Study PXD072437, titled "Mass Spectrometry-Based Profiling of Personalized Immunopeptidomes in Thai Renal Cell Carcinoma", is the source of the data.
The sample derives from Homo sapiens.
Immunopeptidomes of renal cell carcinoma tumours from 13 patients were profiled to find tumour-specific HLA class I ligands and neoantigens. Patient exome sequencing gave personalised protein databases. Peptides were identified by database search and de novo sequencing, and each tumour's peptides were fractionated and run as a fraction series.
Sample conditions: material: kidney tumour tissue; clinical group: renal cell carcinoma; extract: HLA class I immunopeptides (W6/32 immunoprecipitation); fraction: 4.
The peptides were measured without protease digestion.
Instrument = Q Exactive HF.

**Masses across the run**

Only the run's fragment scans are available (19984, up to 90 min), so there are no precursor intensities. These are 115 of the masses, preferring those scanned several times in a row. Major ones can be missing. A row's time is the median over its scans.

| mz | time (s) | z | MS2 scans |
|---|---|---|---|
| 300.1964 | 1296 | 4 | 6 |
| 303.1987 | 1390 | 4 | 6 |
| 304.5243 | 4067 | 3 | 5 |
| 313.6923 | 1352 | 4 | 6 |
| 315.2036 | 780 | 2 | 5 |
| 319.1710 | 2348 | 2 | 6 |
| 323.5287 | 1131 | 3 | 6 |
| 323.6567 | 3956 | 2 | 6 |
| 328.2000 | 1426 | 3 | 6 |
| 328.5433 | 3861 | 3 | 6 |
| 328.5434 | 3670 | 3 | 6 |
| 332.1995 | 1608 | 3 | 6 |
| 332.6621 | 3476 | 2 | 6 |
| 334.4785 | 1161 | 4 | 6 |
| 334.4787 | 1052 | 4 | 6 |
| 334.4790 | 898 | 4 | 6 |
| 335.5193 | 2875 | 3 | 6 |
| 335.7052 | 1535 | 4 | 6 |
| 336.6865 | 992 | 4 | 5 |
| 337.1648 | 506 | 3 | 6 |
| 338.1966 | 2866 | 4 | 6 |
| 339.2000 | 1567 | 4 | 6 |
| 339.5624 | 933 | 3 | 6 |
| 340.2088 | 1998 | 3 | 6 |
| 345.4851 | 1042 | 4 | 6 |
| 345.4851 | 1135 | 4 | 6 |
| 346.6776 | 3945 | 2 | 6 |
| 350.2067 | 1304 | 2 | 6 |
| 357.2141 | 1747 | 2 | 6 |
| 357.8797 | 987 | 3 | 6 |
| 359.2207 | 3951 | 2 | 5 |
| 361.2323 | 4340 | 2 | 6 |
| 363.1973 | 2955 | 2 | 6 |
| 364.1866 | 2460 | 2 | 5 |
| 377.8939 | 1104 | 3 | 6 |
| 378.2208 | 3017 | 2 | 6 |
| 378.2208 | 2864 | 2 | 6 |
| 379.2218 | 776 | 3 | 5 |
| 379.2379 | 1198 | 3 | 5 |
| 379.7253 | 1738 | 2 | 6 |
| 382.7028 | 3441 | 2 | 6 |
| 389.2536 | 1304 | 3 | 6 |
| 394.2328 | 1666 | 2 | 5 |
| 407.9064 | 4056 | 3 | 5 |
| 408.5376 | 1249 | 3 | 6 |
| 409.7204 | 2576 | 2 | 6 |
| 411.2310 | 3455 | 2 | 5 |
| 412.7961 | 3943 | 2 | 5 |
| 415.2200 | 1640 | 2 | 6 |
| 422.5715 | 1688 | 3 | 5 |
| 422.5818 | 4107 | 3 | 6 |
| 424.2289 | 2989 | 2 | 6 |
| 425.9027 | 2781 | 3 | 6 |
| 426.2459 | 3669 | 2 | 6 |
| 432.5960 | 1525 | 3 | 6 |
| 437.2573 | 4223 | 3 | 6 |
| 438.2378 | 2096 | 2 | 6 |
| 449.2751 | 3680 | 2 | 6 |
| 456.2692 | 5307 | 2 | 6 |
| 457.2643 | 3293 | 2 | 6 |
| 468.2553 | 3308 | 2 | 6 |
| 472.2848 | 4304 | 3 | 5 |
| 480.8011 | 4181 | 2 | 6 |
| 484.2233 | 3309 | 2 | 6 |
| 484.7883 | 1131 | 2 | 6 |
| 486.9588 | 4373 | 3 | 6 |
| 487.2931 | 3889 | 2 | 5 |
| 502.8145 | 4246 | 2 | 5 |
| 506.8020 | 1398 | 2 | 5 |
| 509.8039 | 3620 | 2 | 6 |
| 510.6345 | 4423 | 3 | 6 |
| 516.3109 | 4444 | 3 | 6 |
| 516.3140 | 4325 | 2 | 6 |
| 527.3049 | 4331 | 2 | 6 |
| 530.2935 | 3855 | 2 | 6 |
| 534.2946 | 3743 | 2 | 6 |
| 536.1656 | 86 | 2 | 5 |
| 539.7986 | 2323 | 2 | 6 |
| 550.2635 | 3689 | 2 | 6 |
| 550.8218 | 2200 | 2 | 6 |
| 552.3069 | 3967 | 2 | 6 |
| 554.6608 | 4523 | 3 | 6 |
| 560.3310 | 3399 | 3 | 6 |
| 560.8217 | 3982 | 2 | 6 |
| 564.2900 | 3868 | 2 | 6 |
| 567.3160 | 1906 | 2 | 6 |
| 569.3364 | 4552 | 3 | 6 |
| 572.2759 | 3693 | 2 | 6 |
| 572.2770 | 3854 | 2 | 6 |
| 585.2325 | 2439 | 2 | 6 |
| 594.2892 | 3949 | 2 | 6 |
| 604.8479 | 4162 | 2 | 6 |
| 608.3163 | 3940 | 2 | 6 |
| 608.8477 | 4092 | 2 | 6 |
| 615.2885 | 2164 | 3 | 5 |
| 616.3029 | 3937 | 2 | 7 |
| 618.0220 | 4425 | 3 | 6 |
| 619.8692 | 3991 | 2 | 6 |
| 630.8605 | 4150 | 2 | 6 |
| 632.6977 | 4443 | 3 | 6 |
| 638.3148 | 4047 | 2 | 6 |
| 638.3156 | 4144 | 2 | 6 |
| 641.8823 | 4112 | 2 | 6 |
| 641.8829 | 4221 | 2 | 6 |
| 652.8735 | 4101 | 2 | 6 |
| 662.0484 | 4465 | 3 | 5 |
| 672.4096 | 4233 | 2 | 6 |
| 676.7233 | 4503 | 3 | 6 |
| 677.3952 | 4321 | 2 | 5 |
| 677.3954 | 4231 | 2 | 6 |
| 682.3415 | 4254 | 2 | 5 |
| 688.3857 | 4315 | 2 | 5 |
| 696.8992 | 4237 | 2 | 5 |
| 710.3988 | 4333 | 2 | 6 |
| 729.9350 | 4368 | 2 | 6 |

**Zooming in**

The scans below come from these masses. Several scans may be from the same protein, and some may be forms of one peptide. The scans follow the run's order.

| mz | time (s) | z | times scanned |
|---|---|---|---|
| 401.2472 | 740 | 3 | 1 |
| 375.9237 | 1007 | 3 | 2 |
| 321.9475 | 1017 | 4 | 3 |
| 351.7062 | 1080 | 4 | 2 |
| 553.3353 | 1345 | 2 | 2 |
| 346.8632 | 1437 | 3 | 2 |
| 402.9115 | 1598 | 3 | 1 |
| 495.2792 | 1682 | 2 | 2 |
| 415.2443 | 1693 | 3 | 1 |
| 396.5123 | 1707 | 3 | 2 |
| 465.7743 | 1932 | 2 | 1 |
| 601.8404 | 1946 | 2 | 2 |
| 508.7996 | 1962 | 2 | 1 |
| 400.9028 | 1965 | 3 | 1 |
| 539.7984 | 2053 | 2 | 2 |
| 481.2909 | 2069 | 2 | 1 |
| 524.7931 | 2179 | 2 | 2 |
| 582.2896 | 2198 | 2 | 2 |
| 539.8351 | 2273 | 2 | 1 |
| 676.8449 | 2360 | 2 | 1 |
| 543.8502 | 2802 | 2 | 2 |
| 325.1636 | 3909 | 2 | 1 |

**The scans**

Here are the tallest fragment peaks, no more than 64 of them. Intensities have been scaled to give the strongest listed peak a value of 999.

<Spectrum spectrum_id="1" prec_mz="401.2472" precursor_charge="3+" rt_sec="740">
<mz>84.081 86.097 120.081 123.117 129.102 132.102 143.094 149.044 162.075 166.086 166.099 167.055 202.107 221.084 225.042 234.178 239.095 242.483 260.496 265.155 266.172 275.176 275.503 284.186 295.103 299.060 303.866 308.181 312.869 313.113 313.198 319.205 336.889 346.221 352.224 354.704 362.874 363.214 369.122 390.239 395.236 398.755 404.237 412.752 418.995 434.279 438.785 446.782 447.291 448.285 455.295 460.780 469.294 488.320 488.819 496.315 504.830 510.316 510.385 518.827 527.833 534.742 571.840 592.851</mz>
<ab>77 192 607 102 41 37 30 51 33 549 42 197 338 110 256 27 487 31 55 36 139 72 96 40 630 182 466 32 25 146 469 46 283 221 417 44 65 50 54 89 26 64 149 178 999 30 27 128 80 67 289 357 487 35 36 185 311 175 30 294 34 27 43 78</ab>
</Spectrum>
Ion assignments:
mz,ion
166.086,y1 +F
265.155,y2 +V
363.214,b5^2
412.752,b6^2 +V
469.294,b7^2 +L
518.827,b8^2 +V
354.704,b5-NH3^2
404.237,b6-NH3^2
460.780,b7-NH3^2
510.316,b8-NH3^2
86.097,imm(L/I)
120.081,imm(F)
Possible sequences:
1. RRQRQVLVF (prob. 95%)
From: Protocadherin beta-16 (PCDHB16, Q9NRJ7)

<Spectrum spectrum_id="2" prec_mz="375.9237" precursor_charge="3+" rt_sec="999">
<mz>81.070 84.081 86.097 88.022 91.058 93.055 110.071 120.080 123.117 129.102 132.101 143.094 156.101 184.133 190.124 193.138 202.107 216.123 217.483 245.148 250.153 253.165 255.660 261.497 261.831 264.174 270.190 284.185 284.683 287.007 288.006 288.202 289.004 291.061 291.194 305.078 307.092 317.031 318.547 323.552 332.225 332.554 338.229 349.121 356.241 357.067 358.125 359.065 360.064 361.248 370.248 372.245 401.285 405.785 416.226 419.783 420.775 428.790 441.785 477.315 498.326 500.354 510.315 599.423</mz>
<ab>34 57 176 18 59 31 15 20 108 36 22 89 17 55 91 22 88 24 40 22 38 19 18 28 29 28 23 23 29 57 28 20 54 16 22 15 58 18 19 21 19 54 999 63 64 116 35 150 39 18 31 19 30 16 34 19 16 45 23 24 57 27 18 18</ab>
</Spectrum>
Ion assignments:
mz,ion
132.101,y1 +I
288.202,y2 +R
401.285,y3 +L
500.354,y4 +V
599.423,y5 +V
428.790,y7^2 +TR
338.229,y8^3 +R
270.190,b2 +LR
264.174,b4^2 +TR
419.783,b7^2 +VVL
498.326,y8-NH3^2
253.165,b2-NH3
510.315,b4-NH3
255.660,b4-NH3^2
370.248,precursor-NH3^3
86.097,imm(L/I)
Possible sequences:
1. LRTRVVLRI (prob. 99%)
From: Beta-glucuronidase (GUSB, P08236)

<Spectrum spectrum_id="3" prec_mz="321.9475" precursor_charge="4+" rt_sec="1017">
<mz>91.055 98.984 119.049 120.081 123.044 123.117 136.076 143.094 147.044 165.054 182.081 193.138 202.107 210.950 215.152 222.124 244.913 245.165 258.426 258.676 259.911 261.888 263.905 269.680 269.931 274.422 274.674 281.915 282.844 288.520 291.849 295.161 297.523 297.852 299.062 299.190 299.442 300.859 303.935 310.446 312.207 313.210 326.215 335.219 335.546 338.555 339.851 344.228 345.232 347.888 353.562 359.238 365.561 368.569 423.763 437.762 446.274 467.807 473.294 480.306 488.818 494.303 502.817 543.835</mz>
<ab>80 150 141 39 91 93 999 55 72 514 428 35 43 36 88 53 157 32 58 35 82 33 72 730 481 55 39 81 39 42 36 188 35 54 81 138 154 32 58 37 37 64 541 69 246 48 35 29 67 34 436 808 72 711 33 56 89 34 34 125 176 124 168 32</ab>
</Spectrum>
Ion assignments:
mz,ion
182.081,y1 +Y
313.210,b2 +RR
446.274,b6^2
297.852,b6^3
502.817,b7^2 +L
335.546,b7^3
368.569,b8^3 +V
437.762,b6-NH3^2
494.303,b7-NH3^2
543.835,b8-NH3^2
120.081,imm(F)
136.076,imm(Y)
Possible sequences:
1. RRFRKFLVY (prob. 90%)
From: Rab GDP dissociation inhibitor beta (GDI2, P50395)

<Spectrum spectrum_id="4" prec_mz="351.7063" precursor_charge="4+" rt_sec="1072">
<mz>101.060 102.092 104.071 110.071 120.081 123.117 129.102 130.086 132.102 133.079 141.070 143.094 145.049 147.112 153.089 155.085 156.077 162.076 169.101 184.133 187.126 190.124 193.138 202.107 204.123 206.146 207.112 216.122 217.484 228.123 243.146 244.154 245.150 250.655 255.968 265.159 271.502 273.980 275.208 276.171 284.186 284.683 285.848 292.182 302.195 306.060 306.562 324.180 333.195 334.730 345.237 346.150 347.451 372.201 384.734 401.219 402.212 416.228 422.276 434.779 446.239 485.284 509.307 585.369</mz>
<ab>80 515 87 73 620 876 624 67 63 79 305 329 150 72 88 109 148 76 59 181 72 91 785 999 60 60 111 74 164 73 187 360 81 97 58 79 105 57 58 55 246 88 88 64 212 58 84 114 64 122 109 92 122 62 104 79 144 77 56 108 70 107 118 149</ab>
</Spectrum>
Ion assignments:
mz,ion
147.112,y1 +K
275.208,y2 +K
422.276,y3 +F
509.307,y4 +S
129.102,y1-H2O
130.086,y1-NH3
347.451,precursor-NH3^4
120.081,imm(F)
Possible sequences:
1. KSFKLSGFSFKK (prob. 90%)
From: Myristoylated alanine-rich C-kinase substrate (MARCKS, P29966)

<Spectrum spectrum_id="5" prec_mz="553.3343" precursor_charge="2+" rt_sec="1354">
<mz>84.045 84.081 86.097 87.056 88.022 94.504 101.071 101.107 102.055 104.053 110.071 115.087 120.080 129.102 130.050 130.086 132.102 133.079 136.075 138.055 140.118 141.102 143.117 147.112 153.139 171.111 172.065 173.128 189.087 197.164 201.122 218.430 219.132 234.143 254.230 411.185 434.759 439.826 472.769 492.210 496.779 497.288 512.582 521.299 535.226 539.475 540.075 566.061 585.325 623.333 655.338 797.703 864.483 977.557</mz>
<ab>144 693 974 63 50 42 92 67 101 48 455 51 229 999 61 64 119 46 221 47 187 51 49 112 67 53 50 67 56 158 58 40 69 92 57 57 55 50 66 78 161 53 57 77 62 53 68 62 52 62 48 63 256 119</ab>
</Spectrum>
Ion assignments:
mz,ion
147.112,y1 +K
234.143,y2 +S
623.333,y5 +EFL
864.483,y7 +IQ
977.557,y8 +I
129.102,y1-H2O
130.086,y1-NH3
101.107,a1
84.045,imm(E-H2O)
84.081,imm(K-NH3)
86.097,imm(L/I)
101.071,imm(Q)
102.055,imm(E)
120.080,imm(F)
Possible sequences:
1. KIIQEFLSK (prob. 99%)
From: DNA mismatch repair protein Msh2 (MSH2, P43246)

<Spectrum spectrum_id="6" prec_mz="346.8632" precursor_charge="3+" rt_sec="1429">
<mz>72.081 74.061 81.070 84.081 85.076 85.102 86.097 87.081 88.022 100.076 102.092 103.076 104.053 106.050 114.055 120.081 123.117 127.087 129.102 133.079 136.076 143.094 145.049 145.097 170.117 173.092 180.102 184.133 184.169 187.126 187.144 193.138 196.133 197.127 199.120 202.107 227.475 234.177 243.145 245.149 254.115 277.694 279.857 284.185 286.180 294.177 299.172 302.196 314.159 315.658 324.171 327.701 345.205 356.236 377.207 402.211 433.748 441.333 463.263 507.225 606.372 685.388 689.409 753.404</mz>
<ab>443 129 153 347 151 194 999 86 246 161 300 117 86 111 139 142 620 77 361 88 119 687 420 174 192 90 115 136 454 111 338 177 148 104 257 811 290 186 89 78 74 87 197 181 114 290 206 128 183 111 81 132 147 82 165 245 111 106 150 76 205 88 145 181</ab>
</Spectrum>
Ion assignments:
mz,ion
74.061,y1^2 +K
294.177,y2 +F
606.372,y5 +GVR
753.404,y6 +M(ox)
377.207,y6^2
433.748,y7^2 +I
173.092,b2 +AT
286.180,b3 +I
129.102,y1-H2O
689.409,y6-CH4SO
145.097,a2
72.081,imm(V)
84.081,imm(K-NH3)
86.097,imm(L/I)
104.053,imm(M)
120.081,imm(F)
Possible sequences:
1. ATIM(ox)GVRFK (prob. 75%)
From: Transmembrane protein 14A (TMEM14A, Q9Y6G1), if the peptide is right

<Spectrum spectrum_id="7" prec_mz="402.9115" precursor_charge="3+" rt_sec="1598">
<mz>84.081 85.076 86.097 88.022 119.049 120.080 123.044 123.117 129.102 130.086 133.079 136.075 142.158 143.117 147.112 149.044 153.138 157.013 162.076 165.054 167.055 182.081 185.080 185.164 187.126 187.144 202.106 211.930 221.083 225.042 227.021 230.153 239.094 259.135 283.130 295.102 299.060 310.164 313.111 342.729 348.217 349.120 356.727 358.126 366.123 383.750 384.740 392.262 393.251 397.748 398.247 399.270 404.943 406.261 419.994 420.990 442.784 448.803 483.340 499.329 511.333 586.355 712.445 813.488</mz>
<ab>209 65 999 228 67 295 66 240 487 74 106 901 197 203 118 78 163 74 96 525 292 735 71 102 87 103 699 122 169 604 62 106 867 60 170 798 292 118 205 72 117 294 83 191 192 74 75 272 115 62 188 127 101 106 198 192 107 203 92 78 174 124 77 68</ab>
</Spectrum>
Ion assignments:
mz,ion
182.081,y1 +Y
283.130,y2 +T
712.445,b6
356.727,b6^2
406.261,b7^2 +V
348.217,b6-NH3^2
397.748,b7-NH3^2
84.081,imm(K-NH3)
86.097,imm(L/I)
136.075,imm(Y)
Possible sequences:
1. SRLKNLVLTY (prob. 90%)
From: Guanylate-binding protein 5 (GBP5, Q96PP8)

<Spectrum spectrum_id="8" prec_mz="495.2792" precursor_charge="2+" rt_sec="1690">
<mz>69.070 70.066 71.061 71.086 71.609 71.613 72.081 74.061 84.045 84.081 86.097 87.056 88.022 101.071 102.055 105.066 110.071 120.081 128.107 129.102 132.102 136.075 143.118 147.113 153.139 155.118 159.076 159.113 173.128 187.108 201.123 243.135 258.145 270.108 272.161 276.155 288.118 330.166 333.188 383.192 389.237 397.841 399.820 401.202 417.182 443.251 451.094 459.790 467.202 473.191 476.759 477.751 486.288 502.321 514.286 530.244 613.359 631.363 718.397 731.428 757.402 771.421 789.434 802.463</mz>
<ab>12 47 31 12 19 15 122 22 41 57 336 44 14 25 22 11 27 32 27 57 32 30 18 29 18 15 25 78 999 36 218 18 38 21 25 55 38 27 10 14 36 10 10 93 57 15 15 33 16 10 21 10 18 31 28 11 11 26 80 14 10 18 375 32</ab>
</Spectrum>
Ion assignments:
mz,ion
147.113,y1 +K
276.155,y2 +E
389.237,y3 +I
502.321,y4 +L
631.363,y5 +E
718.397,y6 +S
789.434,y7 +A
201.123,b2 +SI
272.161,b3 +A
129.102,y1-H2O
258.145,y2-H2O
613.359,y5-H2O
771.421,y7-H2O
443.251,y8-NH3^2
173.128,a2
159.076,internal AS
243.135,internal EL
270.108,internal ASE-H2O
288.118,internal ASE
330.166,internal SEL
401.202,internal IASE
84.045,imm(E-H2O)
84.081,imm(K-NH3)
86.097,imm(L/I)
102.055,imm(E)
Possible sequences:
1. SIASELIEK (prob. 99%)
From: Myeloid differentiation primary response protein MyD88 (MYD88, Q99836)

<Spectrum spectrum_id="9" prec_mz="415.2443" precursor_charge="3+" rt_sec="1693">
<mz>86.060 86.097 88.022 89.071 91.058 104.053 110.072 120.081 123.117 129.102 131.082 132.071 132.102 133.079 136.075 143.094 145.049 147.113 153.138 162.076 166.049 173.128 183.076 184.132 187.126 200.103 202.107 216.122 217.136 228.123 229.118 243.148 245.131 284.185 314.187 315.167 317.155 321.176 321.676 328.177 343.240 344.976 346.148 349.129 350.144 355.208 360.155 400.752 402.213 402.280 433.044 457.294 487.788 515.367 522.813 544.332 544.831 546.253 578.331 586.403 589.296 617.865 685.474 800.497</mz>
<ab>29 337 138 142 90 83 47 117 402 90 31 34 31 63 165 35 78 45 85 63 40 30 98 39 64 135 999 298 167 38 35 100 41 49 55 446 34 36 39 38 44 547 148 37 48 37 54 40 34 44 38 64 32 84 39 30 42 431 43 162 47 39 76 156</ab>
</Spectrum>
Ion assignments:
mz,ion
147.113,y1 +K
402.280,y3 +RV
515.367,y4 +I
586.403,y5 +A
685.474,y6 +V
343.240,y6^2
800.497,y7 +D
400.752,y7^2
457.294,y8^2 +L
522.813,y9^2 +M
200.103,b2 +AQ
129.102,y1-H2O
578.331,y10-NH3^2
183.076,b2-NH3
86.097,imm(L/I)
104.053,imm(M)
Possible sequences:
1. AQMLDVAIRVK (prob. 99%)
From: AP-3 complex subunit delta-1 (AP3D1, O14617)

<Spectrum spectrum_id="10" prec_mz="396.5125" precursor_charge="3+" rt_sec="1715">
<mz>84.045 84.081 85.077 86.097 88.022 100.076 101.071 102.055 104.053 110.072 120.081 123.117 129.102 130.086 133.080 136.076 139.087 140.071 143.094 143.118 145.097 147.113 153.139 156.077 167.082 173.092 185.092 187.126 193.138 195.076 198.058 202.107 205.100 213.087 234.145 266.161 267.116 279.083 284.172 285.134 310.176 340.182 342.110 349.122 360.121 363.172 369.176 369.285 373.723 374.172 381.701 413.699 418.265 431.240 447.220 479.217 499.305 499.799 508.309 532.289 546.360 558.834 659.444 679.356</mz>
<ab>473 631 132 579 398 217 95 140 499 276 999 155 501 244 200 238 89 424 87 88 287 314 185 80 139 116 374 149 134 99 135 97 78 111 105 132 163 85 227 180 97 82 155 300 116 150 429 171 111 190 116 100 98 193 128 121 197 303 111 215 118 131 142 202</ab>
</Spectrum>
Ion assignments:
mz,ion
147.113,y1 +K
284.172,y2 +H
431.240,y3 +F
532.289,y4 +T
679.356,y5 +F
340.182,y5^2
413.699,y6^2 +M(ox)
479.217,y7^2 +M
129.102,y1-H2O
130.086,y1-NH3
266.161,y2-H2O
381.701,y6-CH4SO^2
447.220,y7-CH4SO^2
213.087,b2-H2O
102.055,a1
84.045,imm(E-H2O)
84.081,imm(K-NH3)
104.053,imm(M)
110.072,imm(H)
120.081,imm(F)
Possible sequences:
1. ETMM(ox)FTFHK (prob. 65%)
2. ETM(ox)MFTFHK (prob. 35%)
From: Protein S100-A10 (S100A10, P60903)

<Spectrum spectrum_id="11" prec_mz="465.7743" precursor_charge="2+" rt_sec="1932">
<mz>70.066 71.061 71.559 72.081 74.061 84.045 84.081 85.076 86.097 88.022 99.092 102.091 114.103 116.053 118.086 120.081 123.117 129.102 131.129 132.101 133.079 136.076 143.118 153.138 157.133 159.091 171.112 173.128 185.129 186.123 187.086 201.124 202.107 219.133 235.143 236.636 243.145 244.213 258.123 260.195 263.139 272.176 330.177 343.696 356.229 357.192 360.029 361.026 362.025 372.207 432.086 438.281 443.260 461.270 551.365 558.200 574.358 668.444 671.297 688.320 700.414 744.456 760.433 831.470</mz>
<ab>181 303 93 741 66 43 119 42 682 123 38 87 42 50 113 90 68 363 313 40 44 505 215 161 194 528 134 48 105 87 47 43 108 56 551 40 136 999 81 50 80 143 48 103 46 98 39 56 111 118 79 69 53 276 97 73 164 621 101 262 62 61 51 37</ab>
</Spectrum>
Ion assignments:
mz,ion
132.101,y1 +L
219.133,y2 +S
461.270,y5 +GGK
574.358,y6 +I
760.433,y7 +W
831.470,y8 +A
171.112,b2 +VA
357.192,b3 +W
201.124,y2-H2O
443.260,y5-H2O
372.207,y7-NH3^2
143.118,a2
243.145,internal GGK
330.177,internal GGKS
356.229,internal IGGK
72.081,imm(V)
84.081,imm(K-NH3)
86.097,imm(L/I)
159.091,imm(W)
Possible sequences:
1. VAWIGGKSL (prob. 99%)
From: Transmembrane protein 263 (TMEM263, Q8WUH6)

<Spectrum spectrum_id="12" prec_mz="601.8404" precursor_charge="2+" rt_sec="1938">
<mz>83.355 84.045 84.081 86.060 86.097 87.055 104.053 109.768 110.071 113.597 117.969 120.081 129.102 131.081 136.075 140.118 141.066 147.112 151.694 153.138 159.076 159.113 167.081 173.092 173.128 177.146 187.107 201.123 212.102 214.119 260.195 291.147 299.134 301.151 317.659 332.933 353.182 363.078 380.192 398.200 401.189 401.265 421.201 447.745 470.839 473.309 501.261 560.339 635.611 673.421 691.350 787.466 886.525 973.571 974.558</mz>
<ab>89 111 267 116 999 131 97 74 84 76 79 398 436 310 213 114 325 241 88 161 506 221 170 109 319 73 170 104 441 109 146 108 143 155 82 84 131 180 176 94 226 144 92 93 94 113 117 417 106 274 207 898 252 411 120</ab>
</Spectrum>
Ion assignments:
mz,ion
147.112,y1 +K
260.195,y2 +L
473.309,y4 +NV
560.339,y5 +S
673.421,y6 +L
787.466,y7 +N
886.525,y8 +V
973.571,y9 +S
159.076,b2 +GT
129.102,y1-H2O
141.066,b2-H2O
212.102,b3-H2O
299.134,b4-H2O
398.200,b5-H2O
131.081,a2
159.113,internal SV-CO
173.092,internal TA
173.128,internal LS-CO
187.107,internal SV
201.123,internal LS
214.119,internal VN
301.151,internal SVN
84.081,imm(K-NH3)
86.097,imm(L/I)
87.055,imm(N)
Possible sequences:
1. GTASVNLSNVLK (prob. 99%)
From: NEDD4-like E3 ubiquitin-protein ligase WWP2 (WWP2, O00308)

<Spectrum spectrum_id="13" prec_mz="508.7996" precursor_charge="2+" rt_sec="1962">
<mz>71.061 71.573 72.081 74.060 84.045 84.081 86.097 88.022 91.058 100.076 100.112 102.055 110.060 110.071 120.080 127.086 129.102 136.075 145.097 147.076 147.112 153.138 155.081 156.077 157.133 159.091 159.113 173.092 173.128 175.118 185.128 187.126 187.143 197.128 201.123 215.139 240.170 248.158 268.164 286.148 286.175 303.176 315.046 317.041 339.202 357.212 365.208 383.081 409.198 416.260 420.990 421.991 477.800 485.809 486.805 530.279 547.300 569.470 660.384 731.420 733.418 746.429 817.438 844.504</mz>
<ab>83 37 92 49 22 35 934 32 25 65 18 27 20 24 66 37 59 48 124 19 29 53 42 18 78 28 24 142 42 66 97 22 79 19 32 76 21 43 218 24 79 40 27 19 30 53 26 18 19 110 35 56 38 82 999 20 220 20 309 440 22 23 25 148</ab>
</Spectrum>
Ion assignments:
mz,ion
175.118,y1 +R
303.176,y2 +Q
416.260,y3 +I
547.300,y4 +M
660.384,y5 +L
731.420,y6 +A
844.504,y7 +I
173.092,b2 +AT
286.175,b3 +I
357.212,b4 +A
286.148,y2-NH3
530.279,y4-NH3
155.081,b2-H2O
268.164,b3-H2O
339.202,b4-H2O
145.097,a2
157.133,internal IA-CO
185.128,internal IA
187.143,internal TI-CO
197.128,internal TI-H2O
215.139,internal TI
74.060,imm(T)
84.045,imm(Q-NH3)
86.097,imm(L/I)
Possible sequences:
1. ATIALMIQR (prob. 99%)
From: Lymphoid-specific helicase (HELLS, Q9NRZ9)

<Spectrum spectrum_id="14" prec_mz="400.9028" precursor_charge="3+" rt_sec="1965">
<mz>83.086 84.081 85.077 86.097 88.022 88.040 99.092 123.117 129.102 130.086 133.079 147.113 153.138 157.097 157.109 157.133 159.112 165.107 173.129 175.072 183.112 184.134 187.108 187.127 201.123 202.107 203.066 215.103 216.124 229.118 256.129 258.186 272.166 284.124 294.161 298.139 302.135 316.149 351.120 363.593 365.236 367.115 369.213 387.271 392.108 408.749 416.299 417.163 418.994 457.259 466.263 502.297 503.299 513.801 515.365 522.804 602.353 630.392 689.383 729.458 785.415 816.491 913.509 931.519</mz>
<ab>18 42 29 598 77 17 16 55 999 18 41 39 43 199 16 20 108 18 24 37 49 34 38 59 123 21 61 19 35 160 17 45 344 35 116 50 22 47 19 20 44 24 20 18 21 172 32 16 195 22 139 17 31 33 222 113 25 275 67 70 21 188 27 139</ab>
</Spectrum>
Ion assignments:
mz,ion
147.113,y1 +K
416.299,y3 +RL
515.365,y4 +V
258.186,y4^2
630.392,y5 +D
729.458,y6 +V
365.236,y6^2
816.491,y7 +S
408.749,y7^2
931.519,y8 +D
466.263,y8^2
522.804,y9^2 +L
157.097,b2 +GV
130.086,y1-NH3
913.509,y8-H2O
457.259,y8-H2O^2
513.801,y9-H2O^2
129.102,a2
159.112,internal SV-CO
175.072,internal DS-CO
187.108,internal SV
201.123,internal LD-CO
203.066,internal DS
215.103,internal VD
229.118,internal LD
284.124,internal DSV-H2O
298.139,internal LDS-H2O
302.135,internal DSV
316.149,internal LDS
417.163,internal DSVD
84.081,imm(K-NH3)
86.097,imm(L/I)
88.040,imm(D)
Possible sequences:
1. GVLDSVDVRLK (prob. 99%)
From: Carbohydrate sulfotransferase 14 (CHST14, Q8NCH0)

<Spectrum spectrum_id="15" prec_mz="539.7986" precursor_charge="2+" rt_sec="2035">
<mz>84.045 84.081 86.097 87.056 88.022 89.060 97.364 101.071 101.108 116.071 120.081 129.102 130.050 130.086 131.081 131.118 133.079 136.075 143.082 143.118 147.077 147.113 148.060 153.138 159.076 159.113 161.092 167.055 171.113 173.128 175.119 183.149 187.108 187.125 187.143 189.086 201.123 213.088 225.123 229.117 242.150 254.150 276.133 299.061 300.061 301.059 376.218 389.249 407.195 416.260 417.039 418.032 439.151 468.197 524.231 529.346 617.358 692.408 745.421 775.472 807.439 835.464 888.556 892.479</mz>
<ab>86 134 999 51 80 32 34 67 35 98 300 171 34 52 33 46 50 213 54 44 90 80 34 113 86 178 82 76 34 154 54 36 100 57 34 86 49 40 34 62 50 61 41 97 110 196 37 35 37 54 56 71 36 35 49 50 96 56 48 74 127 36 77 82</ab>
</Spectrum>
Ion assignments:
mz,ion
175.119,y1 +R
416.260,y3 +LQ
529.346,y4 +I
692.408,y5 +Y
807.439,y6 +D
159.076,b2 +GT
254.150,b3-H2O
131.081,a2
84.045,imm(Q-NH3)
86.097,imm(L/I)
101.071,imm(Q)
136.075,imm(Y)
Possible sequences:
1. GTLDYILQR (prob. 90%)
From: Alpha-ketoglutarate-dependent dioxygenase FTO (FTO, Q9C0B1)

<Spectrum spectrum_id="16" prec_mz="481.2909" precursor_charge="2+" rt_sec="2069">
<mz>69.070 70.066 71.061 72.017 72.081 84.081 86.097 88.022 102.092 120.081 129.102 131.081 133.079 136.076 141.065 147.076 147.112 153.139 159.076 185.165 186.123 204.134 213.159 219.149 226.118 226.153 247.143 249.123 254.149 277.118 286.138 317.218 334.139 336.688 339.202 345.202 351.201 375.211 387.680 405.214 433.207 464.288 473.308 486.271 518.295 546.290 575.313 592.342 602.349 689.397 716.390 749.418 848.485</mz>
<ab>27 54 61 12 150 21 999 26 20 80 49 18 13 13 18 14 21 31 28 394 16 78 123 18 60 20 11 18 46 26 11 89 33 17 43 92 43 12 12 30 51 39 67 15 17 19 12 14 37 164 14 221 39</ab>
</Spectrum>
Ion assignments:
mz,ion
147.112,y1 +K
204.134,y2 +G
317.218,y3 +I
473.308,y5 +GV
602.349,y6 +E
749.418,y7 +F
375.211,y7^2
848.485,y8 +V
213.159,b2 +IV
546.290,b5 +FEG
129.102,y1-H2O
186.123,y2-H2O
185.165,a2
518.295,a5
219.149,internal VF-CO
247.143,internal VF
249.123,internal FE-CO
277.118,internal FE
286.138,internal EGV
334.139,internal FEG
433.207,internal VFEG
72.081,imm(V)
84.081,imm(K-NH3)
86.097,imm(L/I)
120.081,imm(F)
Possible sequences:
1. IVFEGVIGK (prob. 99%)
From: Neuropilin-2 (NRP2, O60462)

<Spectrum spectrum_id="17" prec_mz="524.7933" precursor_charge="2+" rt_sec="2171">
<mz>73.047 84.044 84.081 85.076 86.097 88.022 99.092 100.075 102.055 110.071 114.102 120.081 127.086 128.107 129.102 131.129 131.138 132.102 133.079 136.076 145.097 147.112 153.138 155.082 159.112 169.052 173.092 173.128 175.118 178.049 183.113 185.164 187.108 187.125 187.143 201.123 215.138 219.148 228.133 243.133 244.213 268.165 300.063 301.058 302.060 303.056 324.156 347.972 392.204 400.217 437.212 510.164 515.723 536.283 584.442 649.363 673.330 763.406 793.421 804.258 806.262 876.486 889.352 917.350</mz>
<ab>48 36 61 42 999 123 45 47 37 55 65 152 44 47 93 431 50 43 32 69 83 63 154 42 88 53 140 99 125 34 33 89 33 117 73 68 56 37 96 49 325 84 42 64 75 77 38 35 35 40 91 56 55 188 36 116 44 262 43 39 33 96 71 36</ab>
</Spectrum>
Ion assignments:
mz,ion
175.118,y1 +R
437.212,y3 +FD
536.283,y4 +V
649.363,y5 +I
763.406,y6 +N
876.486,y7 +I
173.092,b2 +AT
400.217,b4 +IN
155.082,b2-H2O
268.165,b3-H2O
145.097,a2
187.143,internal TI-CO
215.138,internal TI
228.133,internal IN
86.097,imm(L/I)
120.081,imm(F)
Possible sequences:
1. ATINIVFDR (prob. 99%)
From: Golgi pH regulator A (GPR89A, B7ZAQ6)

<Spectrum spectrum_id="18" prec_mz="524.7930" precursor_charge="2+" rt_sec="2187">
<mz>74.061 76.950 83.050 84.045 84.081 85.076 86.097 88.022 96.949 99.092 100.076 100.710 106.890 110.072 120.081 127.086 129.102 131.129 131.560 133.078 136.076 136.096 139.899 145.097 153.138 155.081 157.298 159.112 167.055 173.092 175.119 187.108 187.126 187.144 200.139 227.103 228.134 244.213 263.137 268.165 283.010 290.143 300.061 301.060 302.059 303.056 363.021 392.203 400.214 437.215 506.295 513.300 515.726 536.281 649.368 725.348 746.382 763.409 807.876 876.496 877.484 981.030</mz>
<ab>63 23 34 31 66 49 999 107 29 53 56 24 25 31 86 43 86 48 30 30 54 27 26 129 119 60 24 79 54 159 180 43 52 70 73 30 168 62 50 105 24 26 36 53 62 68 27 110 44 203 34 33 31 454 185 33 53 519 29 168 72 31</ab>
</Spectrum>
The same precursor as scan 17 and at about the same time. The peaks in common include that scan's b2, b4, y1, y3, y4, y5, y6 and y7.
Ion assignments:
mz,ion
175.119,y1 +R
290.143,y2 +D
437.215,y3 +F
536.281,y4 +V
649.368,y5 +I
763.409,y6 +N
876.496,y7 +I
173.092,b2 +AT
400.214,b4 +IN
513.300,b5 +I
746.382,y6-NH3
155.081,b2-H2O
268.165,b3-H2O
145.097,a2
200.139,internal IN-CO
228.134,internal IN
74.061,imm(T)
86.097,imm(L/I)
120.081,imm(F)
Possible sequences:
1. ATINIVFDR (prob. 99%)
From: Golgi pH regulator A (GPR89A, B7ZAQ6)

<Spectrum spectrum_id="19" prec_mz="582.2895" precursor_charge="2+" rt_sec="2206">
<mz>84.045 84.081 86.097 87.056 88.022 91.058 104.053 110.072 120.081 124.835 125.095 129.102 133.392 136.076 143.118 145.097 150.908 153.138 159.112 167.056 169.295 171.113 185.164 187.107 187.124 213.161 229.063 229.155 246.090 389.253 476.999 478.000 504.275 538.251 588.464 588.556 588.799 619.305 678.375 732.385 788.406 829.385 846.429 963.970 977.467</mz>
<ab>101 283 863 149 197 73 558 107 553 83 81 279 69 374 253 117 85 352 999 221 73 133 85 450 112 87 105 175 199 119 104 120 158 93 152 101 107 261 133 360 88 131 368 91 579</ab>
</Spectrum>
Ion assignments:
mz,ion
389.253,y3 +LTR
504.275,y4 +D
619.305,y5 +D
732.385,y6 +L
846.429,y7 +N
977.467,y8 +M
187.107,b2 +SV
159.112,a2
246.090,internal MN
86.097,imm(L/I)
87.056,imm(N)
104.053,imm(M)
Possible sequences:
1. SVMNLDDLTR (prob. 99%)
From: Guanylate cyclase soluble subunit beta-1 (GUCY1B1, Q02153)

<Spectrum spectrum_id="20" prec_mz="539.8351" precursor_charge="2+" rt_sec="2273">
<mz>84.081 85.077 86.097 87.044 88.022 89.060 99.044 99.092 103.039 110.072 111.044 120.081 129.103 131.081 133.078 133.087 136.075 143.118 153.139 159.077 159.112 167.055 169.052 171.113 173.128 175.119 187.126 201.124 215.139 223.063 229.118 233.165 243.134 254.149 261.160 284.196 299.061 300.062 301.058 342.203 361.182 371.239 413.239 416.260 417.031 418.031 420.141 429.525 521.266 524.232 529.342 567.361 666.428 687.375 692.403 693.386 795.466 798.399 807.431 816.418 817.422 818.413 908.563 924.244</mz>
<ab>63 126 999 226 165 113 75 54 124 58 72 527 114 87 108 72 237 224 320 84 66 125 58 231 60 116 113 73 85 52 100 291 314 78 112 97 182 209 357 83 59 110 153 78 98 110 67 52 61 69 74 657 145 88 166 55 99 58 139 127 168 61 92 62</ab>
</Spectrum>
Ion assignments:
mz,ion
175.119,y1 +R
371.239,y3 +PV
567.361,y5 +PV
666.428,y6 +V
795.466,y7 +E
171.113,b2 +AV
284.196,b3 +L
413.239,b4 +E
143.118,a2
342.203,internal VLE
86.097,imm(L/I)
Possible sequences:
1. AVLEVPVPVR (prob. 99%)
From: Anion exchange protein 2 (SLC4A2, P04920)

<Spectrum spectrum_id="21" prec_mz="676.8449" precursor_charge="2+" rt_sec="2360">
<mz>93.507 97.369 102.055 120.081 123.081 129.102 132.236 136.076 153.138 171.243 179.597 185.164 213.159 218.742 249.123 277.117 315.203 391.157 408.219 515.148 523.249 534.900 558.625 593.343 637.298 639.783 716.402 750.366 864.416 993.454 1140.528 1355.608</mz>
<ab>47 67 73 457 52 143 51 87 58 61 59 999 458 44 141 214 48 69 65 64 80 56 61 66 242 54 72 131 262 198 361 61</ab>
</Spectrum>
Ion assignments:
mz,ion
408.219,y3 +NFK
523.249,y4 +D
637.298,y5 +N
750.366,y6 +I
864.416,y7 +N
993.454,y8 +E
1140.528,y9 +F
213.159,b2 +VI
716.402,b6
129.102,y1-H2O
185.164,a2
249.123,internal FE-CO
277.117,internal FE
391.157,internal FEN
102.055,imm(E)
120.081,imm(F)
Possible sequences:
1. VIFENINDNFK (prob. 99%)
From: Armadillo repeat-containing X-linked protein 3 (ARMCX3, Q9UH62)

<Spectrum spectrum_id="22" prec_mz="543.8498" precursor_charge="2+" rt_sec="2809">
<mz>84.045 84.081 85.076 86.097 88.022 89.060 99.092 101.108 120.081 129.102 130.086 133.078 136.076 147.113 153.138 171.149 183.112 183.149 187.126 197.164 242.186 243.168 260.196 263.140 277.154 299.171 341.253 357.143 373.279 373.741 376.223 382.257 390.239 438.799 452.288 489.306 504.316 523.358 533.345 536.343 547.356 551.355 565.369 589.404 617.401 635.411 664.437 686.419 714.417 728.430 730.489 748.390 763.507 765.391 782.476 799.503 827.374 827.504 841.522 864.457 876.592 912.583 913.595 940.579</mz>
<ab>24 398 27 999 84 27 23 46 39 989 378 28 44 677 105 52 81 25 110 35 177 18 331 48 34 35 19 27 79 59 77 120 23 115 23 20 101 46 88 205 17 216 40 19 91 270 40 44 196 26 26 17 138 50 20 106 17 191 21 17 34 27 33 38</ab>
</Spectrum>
Ion assignments:
mz,ion
147.113,y1 +K
260.196,y2 +L
373.279,y3 +L
617.401,y5 +FP
341.253,b3 +KVL
714.417,b6 +EFP
827.504,b7 +L
940.579,b8 +L
129.102,y1-H2O
130.086,y1-NH3
242.186,y2-H2O
243.168,y2-NH3
728.430,y6-H2O
841.522,y7-H2O
452.288,b4-H2O
101.108,a1
686.419,a6
799.503,a7
84.045,imm(E-H2O)
84.081,imm(K-NH3)
86.097,imm(L/I)
120.081,imm(F)
Possible sequences:
1. KVLEFPLLK (prob. 98%)
From: Interleukin-17 receptor C (IL17RC, Q8NAC3)

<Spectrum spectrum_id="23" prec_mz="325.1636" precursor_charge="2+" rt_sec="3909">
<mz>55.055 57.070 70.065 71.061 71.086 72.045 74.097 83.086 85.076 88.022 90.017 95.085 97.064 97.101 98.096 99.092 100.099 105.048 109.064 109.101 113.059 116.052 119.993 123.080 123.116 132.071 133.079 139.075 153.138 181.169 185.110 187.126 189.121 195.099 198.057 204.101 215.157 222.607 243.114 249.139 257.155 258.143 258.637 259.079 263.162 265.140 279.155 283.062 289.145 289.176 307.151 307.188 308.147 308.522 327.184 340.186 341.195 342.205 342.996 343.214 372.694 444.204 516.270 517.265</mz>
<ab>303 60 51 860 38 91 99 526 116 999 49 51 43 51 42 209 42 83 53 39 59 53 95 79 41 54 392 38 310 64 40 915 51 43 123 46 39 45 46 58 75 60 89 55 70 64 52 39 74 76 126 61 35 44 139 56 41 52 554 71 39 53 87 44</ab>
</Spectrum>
Ion assignments: none made
Possible sequences: unknown

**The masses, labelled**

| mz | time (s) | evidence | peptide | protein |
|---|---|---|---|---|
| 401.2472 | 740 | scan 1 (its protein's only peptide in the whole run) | RRQRQVLVF | PCDHB16 (rests on one peptide) |
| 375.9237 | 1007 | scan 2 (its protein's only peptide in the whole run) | LRTRVVLRI | GUSB (rests on one peptide) |
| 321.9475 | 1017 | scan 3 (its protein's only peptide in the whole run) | RRFRKFLVY | GDI2 (rests on one peptide) |
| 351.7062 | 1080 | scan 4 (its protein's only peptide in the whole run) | KSFKLSGFSFKK | MARCKS (rests on one peptide) |
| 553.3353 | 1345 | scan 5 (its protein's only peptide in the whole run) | KIIQEFLSK | MSH2 (rests on one peptide) |
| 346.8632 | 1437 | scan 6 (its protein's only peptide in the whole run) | ATIM(ox)GVRFK (uncertain) | TMEM14A, if the peptide is right (rests on one peptide) |
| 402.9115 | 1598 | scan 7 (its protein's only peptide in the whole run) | SRLKNLVLTY | GBP5 (rests on one peptide) |
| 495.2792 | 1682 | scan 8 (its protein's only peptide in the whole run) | SIASELIEK | MYD88 (rests on one peptide) |
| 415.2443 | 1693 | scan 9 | AQMLDVAIRVK | AP3D1 |
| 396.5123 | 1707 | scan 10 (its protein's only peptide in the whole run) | ETMM(ox)FTFHK (site uncertain) | S100A10 (rests on one peptide) |
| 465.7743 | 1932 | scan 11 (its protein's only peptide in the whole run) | VAWIGGKSL | TMEM263 (rests on one peptide) |
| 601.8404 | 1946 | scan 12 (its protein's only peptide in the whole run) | GTASVNLSNVLK | WWP2 (rests on one peptide) |
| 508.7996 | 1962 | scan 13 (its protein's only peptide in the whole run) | ATIALMIQR | HELLS (rests on one peptide) |
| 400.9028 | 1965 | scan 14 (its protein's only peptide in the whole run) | GVLDSVDVRLK | CHST14 (rests on one peptide) |
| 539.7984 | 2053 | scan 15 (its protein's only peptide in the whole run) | GTLDYILQR | FTO (rests on one peptide) |
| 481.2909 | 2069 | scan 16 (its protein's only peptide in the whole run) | IVFEGVIGK | NRP2 (rests on one peptide) |
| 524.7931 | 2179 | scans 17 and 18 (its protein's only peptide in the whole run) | ATINIVFDR | GPR89A (rests on one peptide) |
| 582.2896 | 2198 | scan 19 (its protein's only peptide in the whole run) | SVMNLDDLTR | GUCY1B1 (rests on one peptide) |
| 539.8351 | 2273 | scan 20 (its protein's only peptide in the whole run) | AVLEVPVPVR | SLC4A2 (rests on one peptide) |
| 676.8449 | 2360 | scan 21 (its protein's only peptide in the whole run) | VIFENINDNFK | ARMCX3 (rests on one peptide) |
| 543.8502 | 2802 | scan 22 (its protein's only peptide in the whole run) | KVLEFPLLK | IL17RC (rests on one peptide) |
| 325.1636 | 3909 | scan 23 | unlabelled | - |